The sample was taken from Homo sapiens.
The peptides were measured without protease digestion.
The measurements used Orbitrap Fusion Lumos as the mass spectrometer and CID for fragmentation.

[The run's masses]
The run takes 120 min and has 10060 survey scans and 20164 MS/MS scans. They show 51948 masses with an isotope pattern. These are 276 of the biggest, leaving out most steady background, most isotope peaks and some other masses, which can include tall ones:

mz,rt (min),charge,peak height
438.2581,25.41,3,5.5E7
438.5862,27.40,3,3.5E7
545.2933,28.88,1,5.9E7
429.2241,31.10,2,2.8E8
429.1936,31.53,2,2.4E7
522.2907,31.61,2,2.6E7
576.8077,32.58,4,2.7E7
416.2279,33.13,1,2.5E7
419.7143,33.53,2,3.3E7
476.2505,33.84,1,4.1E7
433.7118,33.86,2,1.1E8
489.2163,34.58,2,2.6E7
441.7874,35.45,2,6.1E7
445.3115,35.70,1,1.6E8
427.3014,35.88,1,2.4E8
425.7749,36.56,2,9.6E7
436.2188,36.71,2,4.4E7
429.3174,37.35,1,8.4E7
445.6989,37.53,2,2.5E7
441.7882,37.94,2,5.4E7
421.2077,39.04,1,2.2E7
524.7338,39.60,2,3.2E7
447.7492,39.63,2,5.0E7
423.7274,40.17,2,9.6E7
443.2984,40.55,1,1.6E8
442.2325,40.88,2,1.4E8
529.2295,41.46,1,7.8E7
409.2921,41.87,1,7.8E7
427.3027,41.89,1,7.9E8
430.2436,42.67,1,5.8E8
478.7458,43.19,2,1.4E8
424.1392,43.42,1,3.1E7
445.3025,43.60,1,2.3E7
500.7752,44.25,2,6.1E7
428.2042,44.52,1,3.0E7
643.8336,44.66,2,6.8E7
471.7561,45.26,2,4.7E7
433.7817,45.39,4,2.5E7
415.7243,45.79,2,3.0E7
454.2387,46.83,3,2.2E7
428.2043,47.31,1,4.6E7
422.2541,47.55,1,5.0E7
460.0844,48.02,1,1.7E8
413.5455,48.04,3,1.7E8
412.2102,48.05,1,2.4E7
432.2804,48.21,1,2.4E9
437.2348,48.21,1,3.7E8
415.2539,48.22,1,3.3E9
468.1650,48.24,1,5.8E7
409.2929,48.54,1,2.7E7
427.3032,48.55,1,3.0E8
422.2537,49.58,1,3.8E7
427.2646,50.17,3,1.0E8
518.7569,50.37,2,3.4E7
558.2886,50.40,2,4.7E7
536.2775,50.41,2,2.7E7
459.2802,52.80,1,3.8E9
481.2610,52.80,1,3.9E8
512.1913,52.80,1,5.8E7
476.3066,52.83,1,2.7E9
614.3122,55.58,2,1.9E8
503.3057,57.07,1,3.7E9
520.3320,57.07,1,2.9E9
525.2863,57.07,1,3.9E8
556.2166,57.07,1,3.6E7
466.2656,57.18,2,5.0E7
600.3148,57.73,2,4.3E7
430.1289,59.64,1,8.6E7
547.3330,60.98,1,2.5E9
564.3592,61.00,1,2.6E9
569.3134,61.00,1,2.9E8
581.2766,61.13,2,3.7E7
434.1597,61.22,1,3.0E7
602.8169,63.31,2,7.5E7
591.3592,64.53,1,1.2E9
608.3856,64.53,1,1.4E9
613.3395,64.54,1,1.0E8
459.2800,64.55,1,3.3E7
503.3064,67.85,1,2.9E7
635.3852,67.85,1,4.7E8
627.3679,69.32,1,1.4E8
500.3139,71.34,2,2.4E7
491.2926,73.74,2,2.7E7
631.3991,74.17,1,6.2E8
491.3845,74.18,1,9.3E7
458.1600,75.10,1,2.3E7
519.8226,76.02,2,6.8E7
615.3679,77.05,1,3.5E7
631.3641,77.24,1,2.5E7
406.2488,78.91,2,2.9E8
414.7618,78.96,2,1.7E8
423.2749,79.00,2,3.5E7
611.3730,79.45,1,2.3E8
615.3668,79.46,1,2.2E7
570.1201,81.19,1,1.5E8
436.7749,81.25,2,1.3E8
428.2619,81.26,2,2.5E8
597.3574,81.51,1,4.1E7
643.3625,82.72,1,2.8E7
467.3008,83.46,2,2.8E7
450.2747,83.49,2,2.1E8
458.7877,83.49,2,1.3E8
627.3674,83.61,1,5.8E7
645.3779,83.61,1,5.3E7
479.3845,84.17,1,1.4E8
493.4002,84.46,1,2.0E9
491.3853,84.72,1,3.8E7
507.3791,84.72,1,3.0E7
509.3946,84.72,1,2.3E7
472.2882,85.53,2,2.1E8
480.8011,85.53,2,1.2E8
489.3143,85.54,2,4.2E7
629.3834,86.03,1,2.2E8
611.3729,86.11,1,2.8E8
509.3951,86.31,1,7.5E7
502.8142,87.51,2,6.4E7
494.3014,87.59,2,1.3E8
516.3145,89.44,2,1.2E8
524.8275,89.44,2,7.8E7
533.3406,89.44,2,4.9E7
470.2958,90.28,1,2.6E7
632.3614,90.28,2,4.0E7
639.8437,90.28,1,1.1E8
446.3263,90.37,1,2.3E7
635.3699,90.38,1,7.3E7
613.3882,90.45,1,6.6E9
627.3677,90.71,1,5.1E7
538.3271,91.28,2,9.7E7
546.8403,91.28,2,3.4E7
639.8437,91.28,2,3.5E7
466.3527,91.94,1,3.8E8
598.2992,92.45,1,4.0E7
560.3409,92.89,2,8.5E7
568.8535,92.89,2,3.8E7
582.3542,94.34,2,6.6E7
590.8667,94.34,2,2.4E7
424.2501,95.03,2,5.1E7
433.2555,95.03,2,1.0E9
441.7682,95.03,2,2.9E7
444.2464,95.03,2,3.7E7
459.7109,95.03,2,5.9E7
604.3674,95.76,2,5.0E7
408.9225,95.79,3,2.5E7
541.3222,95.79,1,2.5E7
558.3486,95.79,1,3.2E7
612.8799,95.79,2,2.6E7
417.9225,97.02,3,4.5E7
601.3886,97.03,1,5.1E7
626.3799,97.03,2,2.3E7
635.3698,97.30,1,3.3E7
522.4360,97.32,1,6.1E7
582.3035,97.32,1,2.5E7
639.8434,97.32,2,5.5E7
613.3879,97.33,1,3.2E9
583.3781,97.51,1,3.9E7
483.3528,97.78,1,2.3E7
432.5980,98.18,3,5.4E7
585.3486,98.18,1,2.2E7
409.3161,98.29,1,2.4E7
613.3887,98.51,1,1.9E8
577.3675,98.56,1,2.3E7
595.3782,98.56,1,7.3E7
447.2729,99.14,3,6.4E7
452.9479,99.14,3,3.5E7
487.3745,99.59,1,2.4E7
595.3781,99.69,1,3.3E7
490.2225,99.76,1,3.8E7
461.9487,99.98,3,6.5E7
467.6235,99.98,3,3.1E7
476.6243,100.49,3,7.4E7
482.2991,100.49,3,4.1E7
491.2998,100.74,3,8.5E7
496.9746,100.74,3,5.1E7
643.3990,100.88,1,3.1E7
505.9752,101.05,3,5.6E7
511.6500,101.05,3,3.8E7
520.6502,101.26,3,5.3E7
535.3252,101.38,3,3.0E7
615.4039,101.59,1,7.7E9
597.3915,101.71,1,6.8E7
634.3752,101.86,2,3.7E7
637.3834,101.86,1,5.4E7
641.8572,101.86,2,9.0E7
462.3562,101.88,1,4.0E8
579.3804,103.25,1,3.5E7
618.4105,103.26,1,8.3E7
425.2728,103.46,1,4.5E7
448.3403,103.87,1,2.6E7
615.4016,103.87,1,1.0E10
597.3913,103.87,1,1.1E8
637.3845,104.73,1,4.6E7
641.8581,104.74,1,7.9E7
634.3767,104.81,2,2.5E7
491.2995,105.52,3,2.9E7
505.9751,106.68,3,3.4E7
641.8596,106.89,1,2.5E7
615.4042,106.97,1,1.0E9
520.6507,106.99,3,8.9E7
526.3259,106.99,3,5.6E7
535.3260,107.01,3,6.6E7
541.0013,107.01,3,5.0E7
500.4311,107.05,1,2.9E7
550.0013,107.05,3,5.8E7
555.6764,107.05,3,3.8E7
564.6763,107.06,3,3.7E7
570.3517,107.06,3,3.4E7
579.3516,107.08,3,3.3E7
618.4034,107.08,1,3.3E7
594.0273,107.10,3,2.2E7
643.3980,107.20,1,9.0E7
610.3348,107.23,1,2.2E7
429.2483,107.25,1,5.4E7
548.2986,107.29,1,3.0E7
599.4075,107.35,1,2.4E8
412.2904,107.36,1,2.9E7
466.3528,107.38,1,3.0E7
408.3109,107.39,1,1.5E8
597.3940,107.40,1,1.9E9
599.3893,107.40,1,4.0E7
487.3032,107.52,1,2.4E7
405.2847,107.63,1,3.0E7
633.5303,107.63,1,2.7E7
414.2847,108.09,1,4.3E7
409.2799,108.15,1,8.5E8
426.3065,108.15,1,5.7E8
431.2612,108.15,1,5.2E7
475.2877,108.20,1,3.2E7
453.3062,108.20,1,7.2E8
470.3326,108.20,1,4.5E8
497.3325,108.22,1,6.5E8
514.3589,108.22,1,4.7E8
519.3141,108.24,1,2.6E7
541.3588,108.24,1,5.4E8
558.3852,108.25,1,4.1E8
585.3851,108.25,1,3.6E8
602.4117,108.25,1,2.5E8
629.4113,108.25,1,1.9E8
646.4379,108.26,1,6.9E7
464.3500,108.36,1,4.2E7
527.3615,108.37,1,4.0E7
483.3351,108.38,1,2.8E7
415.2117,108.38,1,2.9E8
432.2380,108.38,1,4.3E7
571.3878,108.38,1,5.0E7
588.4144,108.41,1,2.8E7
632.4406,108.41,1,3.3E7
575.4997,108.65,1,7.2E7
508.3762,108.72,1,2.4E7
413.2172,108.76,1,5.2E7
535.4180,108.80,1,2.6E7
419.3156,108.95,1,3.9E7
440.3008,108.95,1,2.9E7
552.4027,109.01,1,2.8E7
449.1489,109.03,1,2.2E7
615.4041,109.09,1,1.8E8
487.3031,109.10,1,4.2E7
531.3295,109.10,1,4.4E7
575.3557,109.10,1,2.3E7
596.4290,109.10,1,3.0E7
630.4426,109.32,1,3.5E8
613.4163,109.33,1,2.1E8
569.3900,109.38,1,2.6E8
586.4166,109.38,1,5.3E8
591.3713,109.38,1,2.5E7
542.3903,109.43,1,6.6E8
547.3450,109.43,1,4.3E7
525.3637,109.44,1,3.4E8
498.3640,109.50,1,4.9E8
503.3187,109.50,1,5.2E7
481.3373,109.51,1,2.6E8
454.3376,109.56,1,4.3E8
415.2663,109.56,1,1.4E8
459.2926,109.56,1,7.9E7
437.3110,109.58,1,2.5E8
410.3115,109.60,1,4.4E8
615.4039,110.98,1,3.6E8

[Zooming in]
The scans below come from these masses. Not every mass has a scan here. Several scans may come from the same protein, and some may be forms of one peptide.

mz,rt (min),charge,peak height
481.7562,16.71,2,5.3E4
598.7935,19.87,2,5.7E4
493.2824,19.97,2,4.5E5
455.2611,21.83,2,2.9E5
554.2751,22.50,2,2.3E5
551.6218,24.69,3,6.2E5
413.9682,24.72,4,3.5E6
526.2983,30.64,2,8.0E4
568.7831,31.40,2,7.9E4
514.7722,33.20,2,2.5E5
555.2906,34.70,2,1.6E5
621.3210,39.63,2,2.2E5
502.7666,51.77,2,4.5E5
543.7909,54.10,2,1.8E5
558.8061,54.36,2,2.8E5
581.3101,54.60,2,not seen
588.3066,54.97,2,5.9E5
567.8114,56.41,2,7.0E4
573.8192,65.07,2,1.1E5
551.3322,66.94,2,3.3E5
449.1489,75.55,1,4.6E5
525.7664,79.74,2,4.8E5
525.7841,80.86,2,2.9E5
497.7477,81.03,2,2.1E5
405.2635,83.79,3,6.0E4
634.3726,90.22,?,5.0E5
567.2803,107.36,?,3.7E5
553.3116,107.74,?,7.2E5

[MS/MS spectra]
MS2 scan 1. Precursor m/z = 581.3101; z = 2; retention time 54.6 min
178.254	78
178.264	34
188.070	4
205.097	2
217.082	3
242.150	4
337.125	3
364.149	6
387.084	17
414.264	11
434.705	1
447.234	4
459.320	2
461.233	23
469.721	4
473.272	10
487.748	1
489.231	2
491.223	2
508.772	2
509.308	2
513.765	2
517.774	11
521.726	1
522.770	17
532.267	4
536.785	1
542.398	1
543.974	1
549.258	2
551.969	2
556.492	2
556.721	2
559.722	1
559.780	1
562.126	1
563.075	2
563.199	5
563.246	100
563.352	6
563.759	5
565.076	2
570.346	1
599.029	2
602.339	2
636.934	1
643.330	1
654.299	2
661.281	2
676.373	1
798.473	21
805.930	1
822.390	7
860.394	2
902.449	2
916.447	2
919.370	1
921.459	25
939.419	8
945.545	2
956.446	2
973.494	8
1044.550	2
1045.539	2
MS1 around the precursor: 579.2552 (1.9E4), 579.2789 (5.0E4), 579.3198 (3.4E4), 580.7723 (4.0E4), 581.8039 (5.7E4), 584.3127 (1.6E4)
Peptide: SEFPAEKLAAV
Certainty: secure, 99%
Explained peaks: 217.08 is b2+ | 242.15 is y3-H2O+ | 364.15 is b3+ | 473.27 is y9++ | 513.77 is b10-H2O++ | 522.77 is b10++ | 661.28 is b6+ | 798.47 is y8+ | 902.45 is b8+ | 945.55 is y9+ | 973.49 is b9+ | 1044.55 is b10+

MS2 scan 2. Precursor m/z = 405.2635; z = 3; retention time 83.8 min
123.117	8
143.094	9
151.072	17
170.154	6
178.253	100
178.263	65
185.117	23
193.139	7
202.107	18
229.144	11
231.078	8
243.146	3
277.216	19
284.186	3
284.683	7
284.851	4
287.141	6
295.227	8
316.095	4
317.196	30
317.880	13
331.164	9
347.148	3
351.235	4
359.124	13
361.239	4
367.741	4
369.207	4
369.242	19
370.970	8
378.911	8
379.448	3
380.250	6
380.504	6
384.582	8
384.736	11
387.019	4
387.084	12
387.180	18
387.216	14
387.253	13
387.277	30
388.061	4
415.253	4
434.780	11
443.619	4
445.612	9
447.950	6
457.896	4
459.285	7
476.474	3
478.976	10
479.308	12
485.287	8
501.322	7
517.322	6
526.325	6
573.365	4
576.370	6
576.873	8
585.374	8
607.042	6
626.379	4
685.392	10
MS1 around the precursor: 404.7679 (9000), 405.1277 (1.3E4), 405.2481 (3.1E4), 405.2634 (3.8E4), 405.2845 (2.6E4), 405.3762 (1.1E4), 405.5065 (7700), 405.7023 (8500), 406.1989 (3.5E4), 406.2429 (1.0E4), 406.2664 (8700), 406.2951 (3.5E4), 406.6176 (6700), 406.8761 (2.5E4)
Peptide: none found

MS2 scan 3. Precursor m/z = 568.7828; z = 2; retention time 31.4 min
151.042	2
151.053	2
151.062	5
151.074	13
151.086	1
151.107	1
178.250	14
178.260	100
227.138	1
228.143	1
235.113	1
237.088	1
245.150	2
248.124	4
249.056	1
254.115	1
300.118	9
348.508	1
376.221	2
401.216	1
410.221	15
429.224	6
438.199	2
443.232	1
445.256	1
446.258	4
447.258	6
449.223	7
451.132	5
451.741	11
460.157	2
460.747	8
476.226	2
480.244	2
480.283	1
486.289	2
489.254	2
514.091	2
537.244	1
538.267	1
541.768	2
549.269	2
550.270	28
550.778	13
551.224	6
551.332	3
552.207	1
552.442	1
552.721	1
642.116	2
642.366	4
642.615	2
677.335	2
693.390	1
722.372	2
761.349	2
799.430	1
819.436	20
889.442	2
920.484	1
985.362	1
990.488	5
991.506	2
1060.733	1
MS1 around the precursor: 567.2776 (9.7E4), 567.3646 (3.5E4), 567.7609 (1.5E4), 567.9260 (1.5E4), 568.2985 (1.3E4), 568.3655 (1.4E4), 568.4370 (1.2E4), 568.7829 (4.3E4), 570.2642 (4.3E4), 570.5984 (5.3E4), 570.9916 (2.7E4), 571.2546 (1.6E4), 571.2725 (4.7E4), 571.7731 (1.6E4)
Peptide: DTTPFQAKTQ
Certainty: secure, 99%
Explained peaks: 248.12 is y2+ | 300.12 is b3-H2O+ | 376.22 is y3+ | 401.22 is y7-H2O++ | 410.22 is y7++ | 447.26 is y4+ | 451.74 is y8-H2O++ | 460.75 is y8++ | 722.37 is y6+ | 761.35 is b7+ | 819.44 is y7+ | 889.44 is b8+ | 920.48 is y8+ | 990.49 is b9+

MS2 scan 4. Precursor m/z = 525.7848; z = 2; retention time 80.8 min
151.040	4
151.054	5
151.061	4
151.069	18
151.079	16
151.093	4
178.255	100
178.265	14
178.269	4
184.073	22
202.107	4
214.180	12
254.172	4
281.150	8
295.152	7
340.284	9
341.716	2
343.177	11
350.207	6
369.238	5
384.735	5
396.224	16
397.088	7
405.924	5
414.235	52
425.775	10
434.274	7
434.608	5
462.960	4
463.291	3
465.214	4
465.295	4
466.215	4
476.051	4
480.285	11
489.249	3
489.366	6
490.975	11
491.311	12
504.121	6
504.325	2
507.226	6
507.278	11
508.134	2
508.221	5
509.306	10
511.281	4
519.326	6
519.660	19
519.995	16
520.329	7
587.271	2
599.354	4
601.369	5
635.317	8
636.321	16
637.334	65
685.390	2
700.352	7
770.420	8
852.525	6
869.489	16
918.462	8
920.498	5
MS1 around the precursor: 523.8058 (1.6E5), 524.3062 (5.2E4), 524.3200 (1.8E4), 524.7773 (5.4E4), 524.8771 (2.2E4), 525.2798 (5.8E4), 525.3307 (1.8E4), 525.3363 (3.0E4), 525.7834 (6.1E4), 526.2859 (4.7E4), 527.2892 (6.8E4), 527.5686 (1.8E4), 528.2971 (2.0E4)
Peptide: ATAGIIGWVY
Certainty: probable, 90%
Explained peaks: 281.15 is y2+ | 343.18 is internal-GWV | 396.22 is b5-H2O+ | 414.24 is b5+ | 509.31 is b6-H2O+ | 637.33 is y5+ | 770.42 is b8+ | 869.49 is b9+
Probably co-isolated: SLQEEIAFL [z=2] - 350.21 is y3+ | 463.29 is y4+ | 587.27 is b5+ | 700.35 is b6+ | 918.46 is b8+

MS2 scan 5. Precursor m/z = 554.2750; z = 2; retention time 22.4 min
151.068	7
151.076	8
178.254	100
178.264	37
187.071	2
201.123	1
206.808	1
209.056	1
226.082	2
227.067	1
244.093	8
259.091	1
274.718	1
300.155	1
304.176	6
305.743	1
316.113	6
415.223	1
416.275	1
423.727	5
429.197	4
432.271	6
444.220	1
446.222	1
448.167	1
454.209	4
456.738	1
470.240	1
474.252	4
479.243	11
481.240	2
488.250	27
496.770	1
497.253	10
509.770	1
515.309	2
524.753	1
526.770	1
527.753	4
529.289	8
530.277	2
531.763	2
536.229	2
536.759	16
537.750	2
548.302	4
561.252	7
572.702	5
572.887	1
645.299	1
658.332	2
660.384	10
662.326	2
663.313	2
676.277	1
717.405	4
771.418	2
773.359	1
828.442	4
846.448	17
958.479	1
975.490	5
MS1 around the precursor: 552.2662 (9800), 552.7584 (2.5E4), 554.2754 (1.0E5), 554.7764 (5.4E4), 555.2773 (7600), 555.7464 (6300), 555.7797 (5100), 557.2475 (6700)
Peptide: RFKDLGEEN
Certainty: secure, 99%
Explained peaks: 244.09 is y2-H2O+ | 300.16 is internal-LGE | 304.18 is b2+ | 316.11 is internal-GEE | 423.73 is b7++ | 429.20 is internal-LGEE | 432.27 is b3+ | 448.17 is y4+ | 479.24 is b8-H2O++ | 488.25 is b8++ | 529.29 is b4-H2O+ | 530.28 is b4-NH3+ | 561.25 is y5+ | 660.38 is b5+ | 676.28 is y6+ | 717.41 is b6+ | 828.44 is b7-H2O+ | 846.45 is b7+ | 975.49 is b8+

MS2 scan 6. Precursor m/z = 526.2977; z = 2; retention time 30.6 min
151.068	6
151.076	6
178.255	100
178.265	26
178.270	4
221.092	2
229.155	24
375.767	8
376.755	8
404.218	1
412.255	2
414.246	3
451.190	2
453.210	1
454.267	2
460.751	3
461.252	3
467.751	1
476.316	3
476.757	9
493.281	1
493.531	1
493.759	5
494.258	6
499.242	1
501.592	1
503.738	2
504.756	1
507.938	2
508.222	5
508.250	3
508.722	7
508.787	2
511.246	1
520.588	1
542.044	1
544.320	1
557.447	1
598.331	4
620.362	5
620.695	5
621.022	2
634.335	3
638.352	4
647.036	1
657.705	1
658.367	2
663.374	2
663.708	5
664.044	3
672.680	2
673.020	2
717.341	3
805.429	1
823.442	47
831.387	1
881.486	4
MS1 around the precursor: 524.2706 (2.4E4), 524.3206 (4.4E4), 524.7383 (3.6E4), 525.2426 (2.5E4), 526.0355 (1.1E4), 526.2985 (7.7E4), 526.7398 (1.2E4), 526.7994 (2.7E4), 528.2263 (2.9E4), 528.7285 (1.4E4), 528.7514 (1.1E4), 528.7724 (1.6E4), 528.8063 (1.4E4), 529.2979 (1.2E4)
Peptide: VASRPSPQPL
Certainty: probable, 95%
Explained peaks: 229.16 is y2+ | 414.25 is b4+ | 454.27 is y4+ | 460.75 is b9++ | 461.25 is b9++ M+1 | 598.33 is b6+ | 638.35 is y6+ | 805.43 is b8-H2O+ | 823.44 is b8+ | 881.49 is y8+

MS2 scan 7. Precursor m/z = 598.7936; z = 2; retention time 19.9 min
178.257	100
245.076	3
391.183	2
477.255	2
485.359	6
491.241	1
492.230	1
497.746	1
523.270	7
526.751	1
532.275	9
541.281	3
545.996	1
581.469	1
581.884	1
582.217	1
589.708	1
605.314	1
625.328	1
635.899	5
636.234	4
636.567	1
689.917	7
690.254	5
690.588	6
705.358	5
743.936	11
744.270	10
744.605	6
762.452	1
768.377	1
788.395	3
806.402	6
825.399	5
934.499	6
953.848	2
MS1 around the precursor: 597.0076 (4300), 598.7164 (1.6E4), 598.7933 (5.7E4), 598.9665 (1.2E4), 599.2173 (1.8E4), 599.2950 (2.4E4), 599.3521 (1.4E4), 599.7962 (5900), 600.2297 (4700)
Peptide: AGDKGYLTKED
Certainty: secure, 99%
Explained peaks: 245.08 is y2-H2O+ | 391.18 is y3+ | 477.26 is y8++ | 492.23 is y4+ | 523.27 is b10-H2O++ | 532.28 is b10++ | 605.31 is y5+ | 705.36 is b7+ | 768.38 is y6+ | 788.40 is b8-H2O+ | 806.40 is b8+ | 825.40 is y7+ | 934.50 is b9+

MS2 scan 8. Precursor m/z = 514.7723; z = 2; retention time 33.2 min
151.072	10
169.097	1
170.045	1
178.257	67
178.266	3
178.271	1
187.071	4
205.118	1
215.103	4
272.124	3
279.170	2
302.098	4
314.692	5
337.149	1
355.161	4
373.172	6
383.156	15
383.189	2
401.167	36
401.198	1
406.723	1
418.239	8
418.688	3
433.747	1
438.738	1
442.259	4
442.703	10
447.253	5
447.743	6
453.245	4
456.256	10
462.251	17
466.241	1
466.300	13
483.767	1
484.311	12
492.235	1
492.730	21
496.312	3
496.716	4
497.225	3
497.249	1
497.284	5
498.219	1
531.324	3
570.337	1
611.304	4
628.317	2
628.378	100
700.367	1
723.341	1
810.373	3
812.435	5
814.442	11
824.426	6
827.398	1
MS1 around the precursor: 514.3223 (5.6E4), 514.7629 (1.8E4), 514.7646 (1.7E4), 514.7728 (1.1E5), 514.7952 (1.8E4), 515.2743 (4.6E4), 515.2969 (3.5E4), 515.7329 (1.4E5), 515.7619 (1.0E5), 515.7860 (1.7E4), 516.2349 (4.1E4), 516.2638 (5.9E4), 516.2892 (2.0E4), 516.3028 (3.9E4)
Peptide: VDGEPLGRVS
Certainty: secure, 99%
Explained peaks: 187.07 is internal-GE | 205.12 is y2+ | 215.10 is b2+ | 272.12 is b3+ | 302.10 is internal-DGE | 314.69 is y6++ | 373.17 is a4+ | 383.16 is b4-H2O+ | 401.17 is b4+ | 418.24 is y4+ | 453.25 is b9-H2O++ | 462.25 is b9++ | 498.22 is b5+ | 531.32 is y5+ | 611.30 is b6+ | 628.38 is y6+ | 814.44 is y8+ | 824.43 is b8+

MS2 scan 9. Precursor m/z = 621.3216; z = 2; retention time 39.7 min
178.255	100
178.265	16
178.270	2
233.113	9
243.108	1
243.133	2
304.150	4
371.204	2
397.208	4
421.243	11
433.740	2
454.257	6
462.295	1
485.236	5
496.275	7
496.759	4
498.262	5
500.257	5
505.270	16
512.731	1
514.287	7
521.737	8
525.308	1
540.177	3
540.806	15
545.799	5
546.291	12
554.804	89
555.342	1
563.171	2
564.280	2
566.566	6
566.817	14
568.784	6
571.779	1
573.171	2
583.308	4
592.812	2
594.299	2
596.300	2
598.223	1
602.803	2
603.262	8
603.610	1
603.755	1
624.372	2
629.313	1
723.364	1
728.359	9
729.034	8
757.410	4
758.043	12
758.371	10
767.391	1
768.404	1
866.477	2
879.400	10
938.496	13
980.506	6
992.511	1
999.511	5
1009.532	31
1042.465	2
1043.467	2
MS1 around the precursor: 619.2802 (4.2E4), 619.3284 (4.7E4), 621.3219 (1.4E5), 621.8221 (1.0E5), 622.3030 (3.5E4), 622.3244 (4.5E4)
Peptide: LENQKDPLAVD
Certainty: secure, 99%
Explained peaks: 233.11 is y2+ | 243.11 is internal-NQ | 243.13 is b2+ | 304.15 is y3+ | 371.20 is internal-NQK | 397.21 is internal-DPLA | 485.24 is b4+ | 496.28 is y5-H2O+ | 496.76 is b9-NH3++ | 500.26 is y9++ | 505.27 is b9++ | 514.29 is y5+ | 545.80 is b10-H2O++ | 546.29 is b10-NH3++ | 554.80 is b10++ | 596.30 is b5-NH3+ | 629.31 is y6+ | 728.36 is b6+ | 757.41 is y7+ | 938.50 is b8+ | 992.51 is b9-NH3+ | 999.51 is y9+ | 1009.53 is b9+

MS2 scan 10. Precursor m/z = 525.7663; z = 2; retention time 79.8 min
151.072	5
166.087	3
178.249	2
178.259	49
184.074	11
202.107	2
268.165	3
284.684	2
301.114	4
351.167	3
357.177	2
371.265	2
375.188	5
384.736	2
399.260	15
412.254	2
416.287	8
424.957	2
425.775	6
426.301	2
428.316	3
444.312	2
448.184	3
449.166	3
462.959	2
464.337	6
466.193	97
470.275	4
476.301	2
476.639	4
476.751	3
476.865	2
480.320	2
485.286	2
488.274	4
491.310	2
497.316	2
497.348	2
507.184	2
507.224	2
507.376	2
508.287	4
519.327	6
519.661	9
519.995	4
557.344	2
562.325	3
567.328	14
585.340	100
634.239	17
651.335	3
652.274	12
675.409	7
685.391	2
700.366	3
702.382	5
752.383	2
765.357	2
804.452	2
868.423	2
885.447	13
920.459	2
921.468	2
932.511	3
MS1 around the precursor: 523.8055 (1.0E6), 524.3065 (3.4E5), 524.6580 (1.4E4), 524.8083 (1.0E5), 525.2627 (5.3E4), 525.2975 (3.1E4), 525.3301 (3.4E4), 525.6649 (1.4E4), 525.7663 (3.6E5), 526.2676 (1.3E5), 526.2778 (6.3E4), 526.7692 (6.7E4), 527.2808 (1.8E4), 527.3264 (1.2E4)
Peptide: ATILWDNAF
Certainty: secure, 99%
Explained peaks: 166.09 is y1+ | 268.17 is b3-H2O+ | 301.11 is internal-DNA | 351.17 is y3+ | 371.27 is a4+ | 399.26 is b4+ | 448.18 is y4-H2O+ | 449.17 is y4-NH3+ | 466.19 is y4+ | 557.34 is a5+ | 567.33 is b5-H2O+ | 585.34 is b5+ | 652.27 is y5+ | 700.37 is b6+ | 765.36 is y6+ | 868.42 is b8-NH3+ | 885.45 is b8+

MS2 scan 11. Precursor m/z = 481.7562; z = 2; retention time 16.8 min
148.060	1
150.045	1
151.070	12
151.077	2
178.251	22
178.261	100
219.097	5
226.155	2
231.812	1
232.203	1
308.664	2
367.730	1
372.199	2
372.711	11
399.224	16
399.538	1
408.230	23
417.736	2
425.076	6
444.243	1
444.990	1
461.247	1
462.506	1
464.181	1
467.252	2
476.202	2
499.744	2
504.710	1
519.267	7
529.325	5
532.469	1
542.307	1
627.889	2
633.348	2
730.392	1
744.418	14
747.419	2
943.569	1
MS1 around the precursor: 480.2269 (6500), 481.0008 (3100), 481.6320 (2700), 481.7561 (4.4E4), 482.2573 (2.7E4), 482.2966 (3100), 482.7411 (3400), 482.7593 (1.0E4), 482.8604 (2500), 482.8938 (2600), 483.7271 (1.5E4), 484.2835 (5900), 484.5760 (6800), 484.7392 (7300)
Peptide: SQRFPKAE
Certainty: secure, 98%
Explained peaks: 148.06 is y1+ | 219.10 is y2+ | 308.66 is b5++ | 372.20 is b3+ | 372.71 is b6++ | 399.22 is b7-H2O++ | 408.23 is b7++ | 444.24 is y4+ | 519.27 is b4+ | 529.33 is internal-RFPK | 730.39 is y6-NH3+ | 744.42 is b6+ | 747.42 is y6+

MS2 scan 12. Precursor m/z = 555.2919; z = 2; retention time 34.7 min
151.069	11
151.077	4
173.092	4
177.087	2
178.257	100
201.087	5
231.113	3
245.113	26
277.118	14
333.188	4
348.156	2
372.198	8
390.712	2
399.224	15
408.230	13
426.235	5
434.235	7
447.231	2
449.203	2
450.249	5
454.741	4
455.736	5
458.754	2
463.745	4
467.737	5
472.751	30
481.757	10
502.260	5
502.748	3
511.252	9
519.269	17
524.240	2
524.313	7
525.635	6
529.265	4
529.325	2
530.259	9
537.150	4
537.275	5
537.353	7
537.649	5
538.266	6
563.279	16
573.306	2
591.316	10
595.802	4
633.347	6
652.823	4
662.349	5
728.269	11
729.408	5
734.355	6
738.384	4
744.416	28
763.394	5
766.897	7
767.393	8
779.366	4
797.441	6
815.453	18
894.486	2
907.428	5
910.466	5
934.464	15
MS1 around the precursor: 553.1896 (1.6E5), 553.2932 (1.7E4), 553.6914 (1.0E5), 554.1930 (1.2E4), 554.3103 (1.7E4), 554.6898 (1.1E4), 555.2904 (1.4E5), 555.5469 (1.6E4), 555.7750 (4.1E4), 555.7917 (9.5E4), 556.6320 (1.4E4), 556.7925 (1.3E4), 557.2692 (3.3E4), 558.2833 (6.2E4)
Relative to scan 11, this peptide measures about 147.07 Da heavier. Recurring here: that scan's b3+, b4+, b6+ and b7++. Moved by the same mass: that scan's y4+ to 591.32 (y5+ here), y6+ to 894.49 (y7+ here).
Peptide: SQRFPKAEF
Certainty: secure, 99%
Explained peaks: 277.12 is y2-H2O+ | 348.16 is y3-H2O+ | 372.20 is b3+ | 399.22 is b7-H2O++ | 408.23 is b7++ | 426.24 is internal-PKAE | 463.75 is b8-H2O++ | 472.75 is b8++ | 519.27 is b4+ | 529.33 is internal-RFPK | 573.31 is y5-H2O+ | 591.32 is y5+ | 738.38 is y6+ | 744.42 is b6+ | 797.44 is b7-H2O+ | 815.45 is b7+ | 894.49 is y7+

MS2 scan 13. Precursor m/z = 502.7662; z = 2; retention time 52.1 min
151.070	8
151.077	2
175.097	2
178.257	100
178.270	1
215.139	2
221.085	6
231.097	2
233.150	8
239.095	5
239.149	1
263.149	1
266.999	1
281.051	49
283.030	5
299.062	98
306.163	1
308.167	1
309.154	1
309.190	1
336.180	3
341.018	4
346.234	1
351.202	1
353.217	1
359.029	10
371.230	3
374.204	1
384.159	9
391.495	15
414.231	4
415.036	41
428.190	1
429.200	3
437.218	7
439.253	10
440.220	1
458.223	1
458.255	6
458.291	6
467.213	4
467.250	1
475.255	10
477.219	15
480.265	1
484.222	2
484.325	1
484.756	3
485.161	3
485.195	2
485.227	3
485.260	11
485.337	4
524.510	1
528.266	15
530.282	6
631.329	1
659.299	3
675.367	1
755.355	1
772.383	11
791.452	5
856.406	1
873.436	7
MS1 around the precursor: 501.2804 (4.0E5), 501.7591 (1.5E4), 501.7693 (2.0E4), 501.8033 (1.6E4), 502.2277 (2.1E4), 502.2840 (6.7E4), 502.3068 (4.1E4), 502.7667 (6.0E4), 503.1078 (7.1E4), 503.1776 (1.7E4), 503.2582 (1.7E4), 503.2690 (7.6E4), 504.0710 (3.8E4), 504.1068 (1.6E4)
Peptide: TEVSNQITL
Certainty: probable, 90%
Explained peaks: 215.14 is y2-H2O+ | 231.10 is b2+ | 233.15 is y2+ | 346.23 is y3+ | 659.30 is b6+ | 675.37 is y6+ | 755.36 is b7-NH3+ | 772.38 is b7+ | 856.41 is b8-NH3+ | 873.44 is b8+
Probably co-isolated: TLSEVTNQL [z=2] - 374.20 is y3+ | 475.26 is y4+ | 530.28 is b5+ | 631.33 is b6+

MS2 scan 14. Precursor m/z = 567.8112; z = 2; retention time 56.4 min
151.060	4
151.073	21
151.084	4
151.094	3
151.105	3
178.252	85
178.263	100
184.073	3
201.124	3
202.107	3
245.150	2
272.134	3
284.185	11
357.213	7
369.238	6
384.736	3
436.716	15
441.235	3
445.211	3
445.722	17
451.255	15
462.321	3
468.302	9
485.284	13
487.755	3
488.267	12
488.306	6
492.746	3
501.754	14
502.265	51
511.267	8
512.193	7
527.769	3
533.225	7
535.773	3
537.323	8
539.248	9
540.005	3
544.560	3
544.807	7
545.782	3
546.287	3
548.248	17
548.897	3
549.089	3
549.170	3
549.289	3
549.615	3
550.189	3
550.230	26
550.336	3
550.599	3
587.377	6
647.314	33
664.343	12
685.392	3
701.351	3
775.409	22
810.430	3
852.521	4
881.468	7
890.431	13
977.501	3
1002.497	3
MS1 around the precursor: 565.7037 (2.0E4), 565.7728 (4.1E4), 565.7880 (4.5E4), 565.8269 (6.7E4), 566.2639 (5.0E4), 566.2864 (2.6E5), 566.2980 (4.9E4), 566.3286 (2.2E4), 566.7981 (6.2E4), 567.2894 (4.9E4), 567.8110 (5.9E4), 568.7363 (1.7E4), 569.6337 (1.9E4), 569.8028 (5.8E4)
Peptide: RDFEVKDLL
Certainty: secure, 99%
Explained peaks: 272.13 is b2+ | 357.21 is internal-EVK | 436.72 is b7-H2O++ | 445.72 is b7++ | 488.31 is y4+ | 502.27 is b8++ | 548.25 is b4+ | 587.38 is y5+ | 647.31 is b5+ | 775.41 is b6+ | 890.43 is b7+

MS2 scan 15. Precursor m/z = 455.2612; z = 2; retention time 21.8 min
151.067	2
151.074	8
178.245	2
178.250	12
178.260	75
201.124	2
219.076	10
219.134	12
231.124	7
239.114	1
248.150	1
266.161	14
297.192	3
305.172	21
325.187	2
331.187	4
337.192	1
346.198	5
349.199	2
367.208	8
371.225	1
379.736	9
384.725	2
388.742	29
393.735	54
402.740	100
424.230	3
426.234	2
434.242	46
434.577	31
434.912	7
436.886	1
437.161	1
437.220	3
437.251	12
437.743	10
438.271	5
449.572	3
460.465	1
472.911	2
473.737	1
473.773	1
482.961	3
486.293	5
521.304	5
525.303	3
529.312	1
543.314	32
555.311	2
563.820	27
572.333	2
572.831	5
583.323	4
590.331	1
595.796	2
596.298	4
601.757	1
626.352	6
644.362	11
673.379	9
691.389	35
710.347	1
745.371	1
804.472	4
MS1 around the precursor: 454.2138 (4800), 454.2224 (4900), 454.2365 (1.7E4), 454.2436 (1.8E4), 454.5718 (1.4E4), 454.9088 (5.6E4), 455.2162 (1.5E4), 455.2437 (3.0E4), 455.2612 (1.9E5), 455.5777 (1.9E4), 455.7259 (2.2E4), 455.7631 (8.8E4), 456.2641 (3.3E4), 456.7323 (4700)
Peptide: KHTGPGILS
Certainty: favoured, 65%
Other possibilities: KHTGPGLLS (outside chance, 35%)
These differ only by I and L, which have the same mass.
Explained peaks (top candidate): 201.12 is y2-H2O+ | 219.13 is y2+ | 239.11 is internal-HT | 248.15 is b2-H2O+ | 266.16 is b2+ | 325.19 is internal-GPGI | 337.19 is b7-H2O++ | 346.20 is b7++ | 349.20 is b3-H2O+ | 367.21 is b3+ | 371.23 is y4-H2O+ | 393.74 is b8-H2O++ | 402.74 is b8++ | 424.23 is b4+ | 486.29 is y5+ | 525.30 is y6-H2O+ | 543.31 is y6+ | 626.35 is y7-H2O+ | 644.36 is y7+ | 673.38 is b7-H2O+ | 691.39 is b7+ | 804.47 is b8+

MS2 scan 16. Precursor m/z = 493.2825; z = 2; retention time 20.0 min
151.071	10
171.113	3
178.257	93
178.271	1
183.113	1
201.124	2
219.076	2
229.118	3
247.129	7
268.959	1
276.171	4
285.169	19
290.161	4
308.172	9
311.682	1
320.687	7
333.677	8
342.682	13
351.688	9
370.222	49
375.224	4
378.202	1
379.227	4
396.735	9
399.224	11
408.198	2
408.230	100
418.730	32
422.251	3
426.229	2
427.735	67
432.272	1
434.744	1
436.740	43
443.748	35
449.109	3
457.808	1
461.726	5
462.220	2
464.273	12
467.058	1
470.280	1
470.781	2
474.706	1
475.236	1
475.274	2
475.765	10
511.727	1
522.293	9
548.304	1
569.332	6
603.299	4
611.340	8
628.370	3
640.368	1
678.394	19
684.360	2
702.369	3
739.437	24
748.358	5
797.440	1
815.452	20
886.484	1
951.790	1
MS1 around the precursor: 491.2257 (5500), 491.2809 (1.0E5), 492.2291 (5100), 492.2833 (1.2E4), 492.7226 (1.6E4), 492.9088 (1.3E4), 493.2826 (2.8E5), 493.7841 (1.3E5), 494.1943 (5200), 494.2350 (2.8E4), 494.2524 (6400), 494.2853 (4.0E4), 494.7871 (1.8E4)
Peptide: VAHRFKDL
Certainty: secure, 99%
Explained peaks: 171.11 is b2+ | 229.12 is y2-H2O+ | 247.13 is y2+ | 276.17 is internal-FK | 290.16 is b3-H2O+ | 308.17 is b3+ | 370.22 is b6++ | 375.22 is y3+ | 399.22 is y6-H2O++ | 408.23 is y6++ | 418.73 is b7-H2O++ | 427.74 is b7++ | 432.27 is internal-RFK | 434.74 is y7-H2O++ | 443.75 is y7++ | 464.27 is b4+ | 522.29 is y4+ | 569.33 is internal-HRFK | 611.34 is b5+ | 678.39 is y5+ | 739.44 is b6+ | 797.44 is y6-H2O+ | 815.45 is y6+ | 886.48 is y7+

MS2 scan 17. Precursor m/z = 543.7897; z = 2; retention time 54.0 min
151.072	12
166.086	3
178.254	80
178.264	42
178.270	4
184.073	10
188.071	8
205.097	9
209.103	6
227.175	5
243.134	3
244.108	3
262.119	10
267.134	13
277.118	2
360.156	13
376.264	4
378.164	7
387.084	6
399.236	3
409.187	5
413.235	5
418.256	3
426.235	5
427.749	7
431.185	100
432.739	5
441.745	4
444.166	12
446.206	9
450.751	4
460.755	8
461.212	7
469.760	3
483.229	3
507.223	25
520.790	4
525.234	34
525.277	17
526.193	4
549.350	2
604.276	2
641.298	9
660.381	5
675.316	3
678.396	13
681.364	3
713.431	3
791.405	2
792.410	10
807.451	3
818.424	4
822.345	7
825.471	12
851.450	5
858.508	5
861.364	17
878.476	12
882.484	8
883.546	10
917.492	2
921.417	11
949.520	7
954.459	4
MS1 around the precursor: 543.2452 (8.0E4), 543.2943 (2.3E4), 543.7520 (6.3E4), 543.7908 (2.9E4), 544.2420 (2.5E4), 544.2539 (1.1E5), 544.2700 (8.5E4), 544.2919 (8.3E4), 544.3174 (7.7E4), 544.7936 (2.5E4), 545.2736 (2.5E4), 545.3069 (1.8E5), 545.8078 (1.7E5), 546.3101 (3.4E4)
Peptide: HAKVLEFGW
Certainty: secure, 99%
Explained peaks: 205.10 is y1+ | 209.10 is b2+ | 244.11 is y2-H2O+ | 262.12 is y2+ | 409.19 is y3+ | 413.24 is b7++ | 418.26 is b4-H2O+ | 432.74 is b8-H2O++ | 441.75 is b8++ | 549.35 is b5+ | 660.38 is b6-H2O+ | 678.40 is b6+ | 807.45 is b7-H2O+ | 878.48 is y7+ | 882.48 is b8+ | 949.52 is y8+

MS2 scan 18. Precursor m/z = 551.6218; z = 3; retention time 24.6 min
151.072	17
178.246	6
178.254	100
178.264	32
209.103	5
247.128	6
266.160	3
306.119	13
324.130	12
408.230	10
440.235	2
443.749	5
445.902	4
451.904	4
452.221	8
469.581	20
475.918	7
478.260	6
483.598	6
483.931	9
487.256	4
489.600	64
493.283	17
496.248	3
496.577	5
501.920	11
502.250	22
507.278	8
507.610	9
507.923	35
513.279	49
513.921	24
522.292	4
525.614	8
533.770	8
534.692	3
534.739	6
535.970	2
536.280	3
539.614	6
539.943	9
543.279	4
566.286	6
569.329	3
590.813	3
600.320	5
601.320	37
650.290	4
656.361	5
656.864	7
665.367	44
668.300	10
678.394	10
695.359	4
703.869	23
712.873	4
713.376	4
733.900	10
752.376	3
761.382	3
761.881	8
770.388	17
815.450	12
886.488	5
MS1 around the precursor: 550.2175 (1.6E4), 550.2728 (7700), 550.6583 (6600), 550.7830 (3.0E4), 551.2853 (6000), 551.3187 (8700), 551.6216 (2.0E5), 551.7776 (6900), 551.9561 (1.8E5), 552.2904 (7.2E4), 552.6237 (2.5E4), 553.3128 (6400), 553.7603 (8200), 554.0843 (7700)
Compared with scan 16, the neutral mass is about 667.29 Da heavier. Shared peaks include that scan's y2+, y4+, y5+, y6+, y6++, y7+ and y7++. Moved by the same mass, divided by the ion's charge: scan 16's b6++ to 703.87 (b12++ here), b7++ to 761.38 (b13++ here).
Peptide: DAHKSEVAHRFKDL
Certainty: secure, 99%
Explained peaks: 247.13 is y2+ | 306.12 is b3-H2O+ | 324.13 is b3+ | 408.23 is y6++ | 443.75 is y7++ | 452.22 is b4+ | 489.60 is y12+++ | 493.28 is y8++ | 513.28 is y13+++ | 522.29 is y4+ | 566.29 is b10++ | 569.33 is internal-HRFK | 601.32 is y10++ | 650.29 is b6-H2O+ | 656.36 is y11-H2O++ | 656.86 is y11-H2O++ M+1 | 665.37 is y11++ | 668.30 is b6+ | 678.39 is y5+ | 695.36 is b12-NH3++ | 703.87 is b12++ | 733.90 is y12++ | 752.38 is b13-H2O++ | 761.38 is b13++ | 815.45 is y6+ | 886.49 is y7+

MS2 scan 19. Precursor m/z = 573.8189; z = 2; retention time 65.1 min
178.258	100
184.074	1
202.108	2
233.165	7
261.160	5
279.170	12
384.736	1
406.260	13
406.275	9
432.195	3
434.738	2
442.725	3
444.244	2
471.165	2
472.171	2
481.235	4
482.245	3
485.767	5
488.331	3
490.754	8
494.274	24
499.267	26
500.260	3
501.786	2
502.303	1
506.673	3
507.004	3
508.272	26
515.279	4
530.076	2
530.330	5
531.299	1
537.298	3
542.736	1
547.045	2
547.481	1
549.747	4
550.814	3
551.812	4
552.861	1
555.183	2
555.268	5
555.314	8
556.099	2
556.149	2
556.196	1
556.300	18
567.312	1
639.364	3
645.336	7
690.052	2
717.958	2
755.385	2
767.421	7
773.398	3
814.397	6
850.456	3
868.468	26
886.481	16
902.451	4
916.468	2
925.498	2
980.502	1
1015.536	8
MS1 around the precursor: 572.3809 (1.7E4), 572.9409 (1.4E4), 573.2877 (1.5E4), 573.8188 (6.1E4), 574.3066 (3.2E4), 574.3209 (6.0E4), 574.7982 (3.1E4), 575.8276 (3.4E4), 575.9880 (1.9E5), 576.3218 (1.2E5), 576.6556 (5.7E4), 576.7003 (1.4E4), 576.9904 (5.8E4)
Peptide: FLLQHQTFL
Certainty: secure, 99%
Explained peaks: 233.17 is a2+ | 261.16 is b2+ | 279.17 is y2+ | 434.74 is b7++ | 499.27 is b8-H2O++ | 502.30 is b4+ | 508.27 is y4+ | 639.36 is b5+ | 645.34 is y5+ | 755.39 is y6-H2O+ | 767.42 is b6+ | 773.40 is y6+ | 850.46 is b7-H2O+ | 868.47 is b7+ | 886.48 is y7+ | 1015.54 is b8+

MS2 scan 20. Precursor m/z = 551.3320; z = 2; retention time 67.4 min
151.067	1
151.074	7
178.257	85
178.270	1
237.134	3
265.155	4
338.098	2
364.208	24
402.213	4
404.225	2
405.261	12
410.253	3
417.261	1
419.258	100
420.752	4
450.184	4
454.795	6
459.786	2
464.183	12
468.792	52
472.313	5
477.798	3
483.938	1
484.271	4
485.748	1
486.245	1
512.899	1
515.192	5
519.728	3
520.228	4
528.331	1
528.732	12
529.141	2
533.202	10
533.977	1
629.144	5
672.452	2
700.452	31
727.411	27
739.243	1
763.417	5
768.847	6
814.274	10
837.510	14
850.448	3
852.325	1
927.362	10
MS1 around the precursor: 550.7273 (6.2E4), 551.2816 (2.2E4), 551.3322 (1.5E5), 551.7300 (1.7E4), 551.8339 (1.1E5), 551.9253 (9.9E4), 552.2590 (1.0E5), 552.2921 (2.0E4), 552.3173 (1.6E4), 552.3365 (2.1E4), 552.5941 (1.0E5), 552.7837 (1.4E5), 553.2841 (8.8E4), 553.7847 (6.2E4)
Peptide: RLFLGIHVF
Certainty: secure, 99%
Explained peaks: 237.13 is internal-HV | 265.16 is y2+ | 402.21 is y3+ | 410.25 is b7-H2O++ | 417.26 is b3+ | 419.26 is b7++ | 459.79 is b8-H2O++ | 468.79 is b8++ | 672.45 is a6+ | 700.45 is b6+ | 837.51 is b7+

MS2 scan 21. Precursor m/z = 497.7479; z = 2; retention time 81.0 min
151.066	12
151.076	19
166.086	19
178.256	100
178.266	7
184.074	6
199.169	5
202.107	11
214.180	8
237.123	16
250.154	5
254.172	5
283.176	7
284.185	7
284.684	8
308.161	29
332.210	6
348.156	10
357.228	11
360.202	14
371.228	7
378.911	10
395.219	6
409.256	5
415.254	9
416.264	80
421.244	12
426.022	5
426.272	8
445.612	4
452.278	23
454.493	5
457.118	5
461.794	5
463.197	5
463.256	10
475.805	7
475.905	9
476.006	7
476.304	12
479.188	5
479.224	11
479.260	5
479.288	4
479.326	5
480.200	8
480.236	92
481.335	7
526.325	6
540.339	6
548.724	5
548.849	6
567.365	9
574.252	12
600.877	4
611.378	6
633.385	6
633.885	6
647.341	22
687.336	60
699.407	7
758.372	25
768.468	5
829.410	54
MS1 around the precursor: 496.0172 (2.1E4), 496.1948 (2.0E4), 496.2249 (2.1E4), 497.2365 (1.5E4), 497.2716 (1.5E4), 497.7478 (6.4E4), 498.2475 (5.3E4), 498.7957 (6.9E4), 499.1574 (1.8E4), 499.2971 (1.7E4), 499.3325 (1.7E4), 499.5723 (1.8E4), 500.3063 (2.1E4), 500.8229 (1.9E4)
Peptide: AEFPELAAF
Certainty: secure, 99%
Explained peaks: 166.09 is y1+ | 237.12 is y2+ | 308.16 is y3+ | 348.16 is b3+ | 421.24 is y4+ | 574.25 is b5+ | 647.34 is y6+ | 687.34 is b6+ | 758.37 is b7+ | 829.41 is b8+

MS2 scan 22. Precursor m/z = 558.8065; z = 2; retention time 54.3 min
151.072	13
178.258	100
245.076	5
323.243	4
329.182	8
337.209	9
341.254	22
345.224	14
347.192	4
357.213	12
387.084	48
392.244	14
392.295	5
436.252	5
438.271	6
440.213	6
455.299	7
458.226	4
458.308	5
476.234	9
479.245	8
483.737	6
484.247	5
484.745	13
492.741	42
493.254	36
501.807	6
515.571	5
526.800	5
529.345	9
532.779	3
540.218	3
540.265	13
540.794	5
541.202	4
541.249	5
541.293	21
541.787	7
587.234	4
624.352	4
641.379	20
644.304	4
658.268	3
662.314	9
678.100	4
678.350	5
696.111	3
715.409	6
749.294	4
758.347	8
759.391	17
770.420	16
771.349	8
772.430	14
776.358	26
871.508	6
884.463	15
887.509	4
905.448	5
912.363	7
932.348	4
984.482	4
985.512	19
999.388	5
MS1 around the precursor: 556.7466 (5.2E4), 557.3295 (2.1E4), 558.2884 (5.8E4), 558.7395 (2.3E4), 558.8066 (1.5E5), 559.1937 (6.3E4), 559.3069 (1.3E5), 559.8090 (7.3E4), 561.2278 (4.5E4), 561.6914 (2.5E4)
Peptide: KVINWENTL
Certainty: secure, 99%
Explained peaks: 323.24 is b3-H2O+ | 329.18 is y3-H2O+ | 341.25 is b3+ | 347.19 is y3+ | 438.27 is b4-NH3+ | 455.30 is b4+ | 458.23 is y4-H2O+ | 476.23 is y4+ | 484.75 is b8-NH3++ | 493.25 is b8++ | 624.35 is b5-NH3+ | 641.38 is b5+ | 644.30 is y5-H2O+ | 662.31 is y5+ | 758.35 is y6-H2O+ | 770.42 is b6+ | 776.36 is y6+ | 884.46 is b7+ | 985.51 is b8+
Probably co-isolated: DEVGGEALGRL [z=2] - 245.08 is b2+ | 345.22 is y3+ | 458.31 is y4+ | 529.35 is y5+ | 587.23 is b6+ | 658.27 is b7+ | 715.41 is y7+ | 771.35 is b8+ | 772.43 is y8+

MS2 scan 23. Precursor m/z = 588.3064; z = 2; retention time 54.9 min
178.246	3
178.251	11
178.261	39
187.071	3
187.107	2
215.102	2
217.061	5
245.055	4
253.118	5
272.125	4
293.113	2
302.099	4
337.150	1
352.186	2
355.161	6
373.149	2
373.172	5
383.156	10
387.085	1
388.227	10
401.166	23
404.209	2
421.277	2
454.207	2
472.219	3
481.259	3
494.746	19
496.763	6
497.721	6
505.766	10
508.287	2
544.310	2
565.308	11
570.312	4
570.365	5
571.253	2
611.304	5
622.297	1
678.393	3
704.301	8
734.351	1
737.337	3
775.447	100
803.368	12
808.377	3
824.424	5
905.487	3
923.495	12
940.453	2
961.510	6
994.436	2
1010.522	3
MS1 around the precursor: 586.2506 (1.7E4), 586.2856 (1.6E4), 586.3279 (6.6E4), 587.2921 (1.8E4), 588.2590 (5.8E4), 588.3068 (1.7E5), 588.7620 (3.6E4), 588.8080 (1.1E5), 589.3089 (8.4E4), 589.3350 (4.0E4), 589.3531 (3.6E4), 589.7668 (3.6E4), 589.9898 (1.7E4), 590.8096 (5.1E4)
Relative to scan 8, the neutral mass is about 147.07 Da heavier. Recurring here: scan 8's b2+, b3+, b4+, b6+ and b8+. Shifted by that mass, divided by the ion's charge: scan 8's y2+ to 352.19 (y3+ here), y4+ to 565.31 (y5+ here), y5+ to 678.39 (y6+ here), y6+ to 775.45 (y7+ here), y6++ to 388.23 (y7++ here).
Peptide: VDGEPLGRVSF
Certainty: secure, 99%
Explained peaks: 187.07 is internal-GE | 187.11 is a2+ | 215.10 is b2+ | 253.12 is y2+ | 272.13 is b3+ | 302.10 is internal-DGE | 352.19 is y3+ | 373.17 is a4+ | 383.16 is b4-H2O+ | 388.23 is y7++ | 401.17 is b4+ | 481.26 is y9++ | 496.76 is b10-H2O++ | 505.77 is b10++ | 508.29 is y4+ | 565.31 is y5+ | 611.30 is b6+ | 678.39 is y6+ | 775.45 is y7+ | 824.42 is b8+ | 905.49 is b9-H2O+ | 923.50 is b9+ | 961.51 is y9+ | 1010.52 is b10+

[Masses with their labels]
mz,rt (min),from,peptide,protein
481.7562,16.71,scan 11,SQRFPKAE,ALB
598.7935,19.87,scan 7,AGDKGYLTKED,S100A10
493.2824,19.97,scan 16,VAHRFKDL,ALB
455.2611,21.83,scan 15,KHTGPGILS (I or L uncertain),PPIA (or a close relative)
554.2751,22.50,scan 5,RFKDLGEEN,ALB
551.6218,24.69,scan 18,DAHKSEVAHRFKDL,ALB
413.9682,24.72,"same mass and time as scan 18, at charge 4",DAHKSEVAHRFKDL,ALB
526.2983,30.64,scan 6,VASRPSPQPL,TNS1
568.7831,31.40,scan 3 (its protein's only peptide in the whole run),DTTPFQAKTQ,HPGD (rests on one peptide)
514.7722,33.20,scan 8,VDGEPLGRVS,PPIA
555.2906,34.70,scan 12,SQRFPKAEF,ALB
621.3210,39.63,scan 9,LENQKDPLAVD,S100A10
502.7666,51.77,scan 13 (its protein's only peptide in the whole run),TEVSNQITL,SVIL (rests on one peptide)
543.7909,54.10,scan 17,HAKVLEFGW,TNS1
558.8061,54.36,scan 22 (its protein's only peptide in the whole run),KVINWENTL,LATS2 (rests on one peptide)
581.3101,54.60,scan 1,SEFPAEKLAAV,KIAA1755
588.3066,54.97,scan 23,VDGEPLGRVSF,PPIA
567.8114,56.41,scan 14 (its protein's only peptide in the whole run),RDFEVKDLL,CCNG1 (rests on one peptide)
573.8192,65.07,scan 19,FLLQHQTFL,SYNE1
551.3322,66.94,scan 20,RLFLGIHVF,AUP1
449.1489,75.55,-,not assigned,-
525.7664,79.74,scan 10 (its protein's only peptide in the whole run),ATILWDNAF,STAT6 (rests on one peptide)
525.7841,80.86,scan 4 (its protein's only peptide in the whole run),ATAGIIGWVY,TIMMDC1 (rests on one peptide)
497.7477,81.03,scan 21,AEFPELAAF,KIAA1755
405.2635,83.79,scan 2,not assigned,-
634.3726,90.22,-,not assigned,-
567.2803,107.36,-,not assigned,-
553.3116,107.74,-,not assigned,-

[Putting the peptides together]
- Scans 1 and 21: 2 peptides of Uncharacterized protein KIAA1755 (KIAA1755, Q5JYT7). These scans cover residues 922-930 and 1007-1017 of its 1200 residues.
- Scans 5, 11, 12, 16 and 18: 5 peptides of Albumin (ALB, P02768). These scans cover residues 25-42 and 244-252 of its 609 residues.
- Scans 6 and 17: 2 peptides of Tensin-1 (TNS1, Q9HBL0). These scans cover residues 196-204 and 801-810 of its 1839 residues.
- Scans 7 and 9: 2 peptides of Protein S100-A10 (S100A10, P60903). These scans cover residues 20-30 and 43-53 of its 97 residues.
- Scans 8, 15 and 23: 3 peptides of Peptidyl-prolyl cis-trans isomerase A (PPIA, P62937). These scans cover residues 12-22 and 91-99 of its 165 residues. 1 of the peptides could also come from a close relative.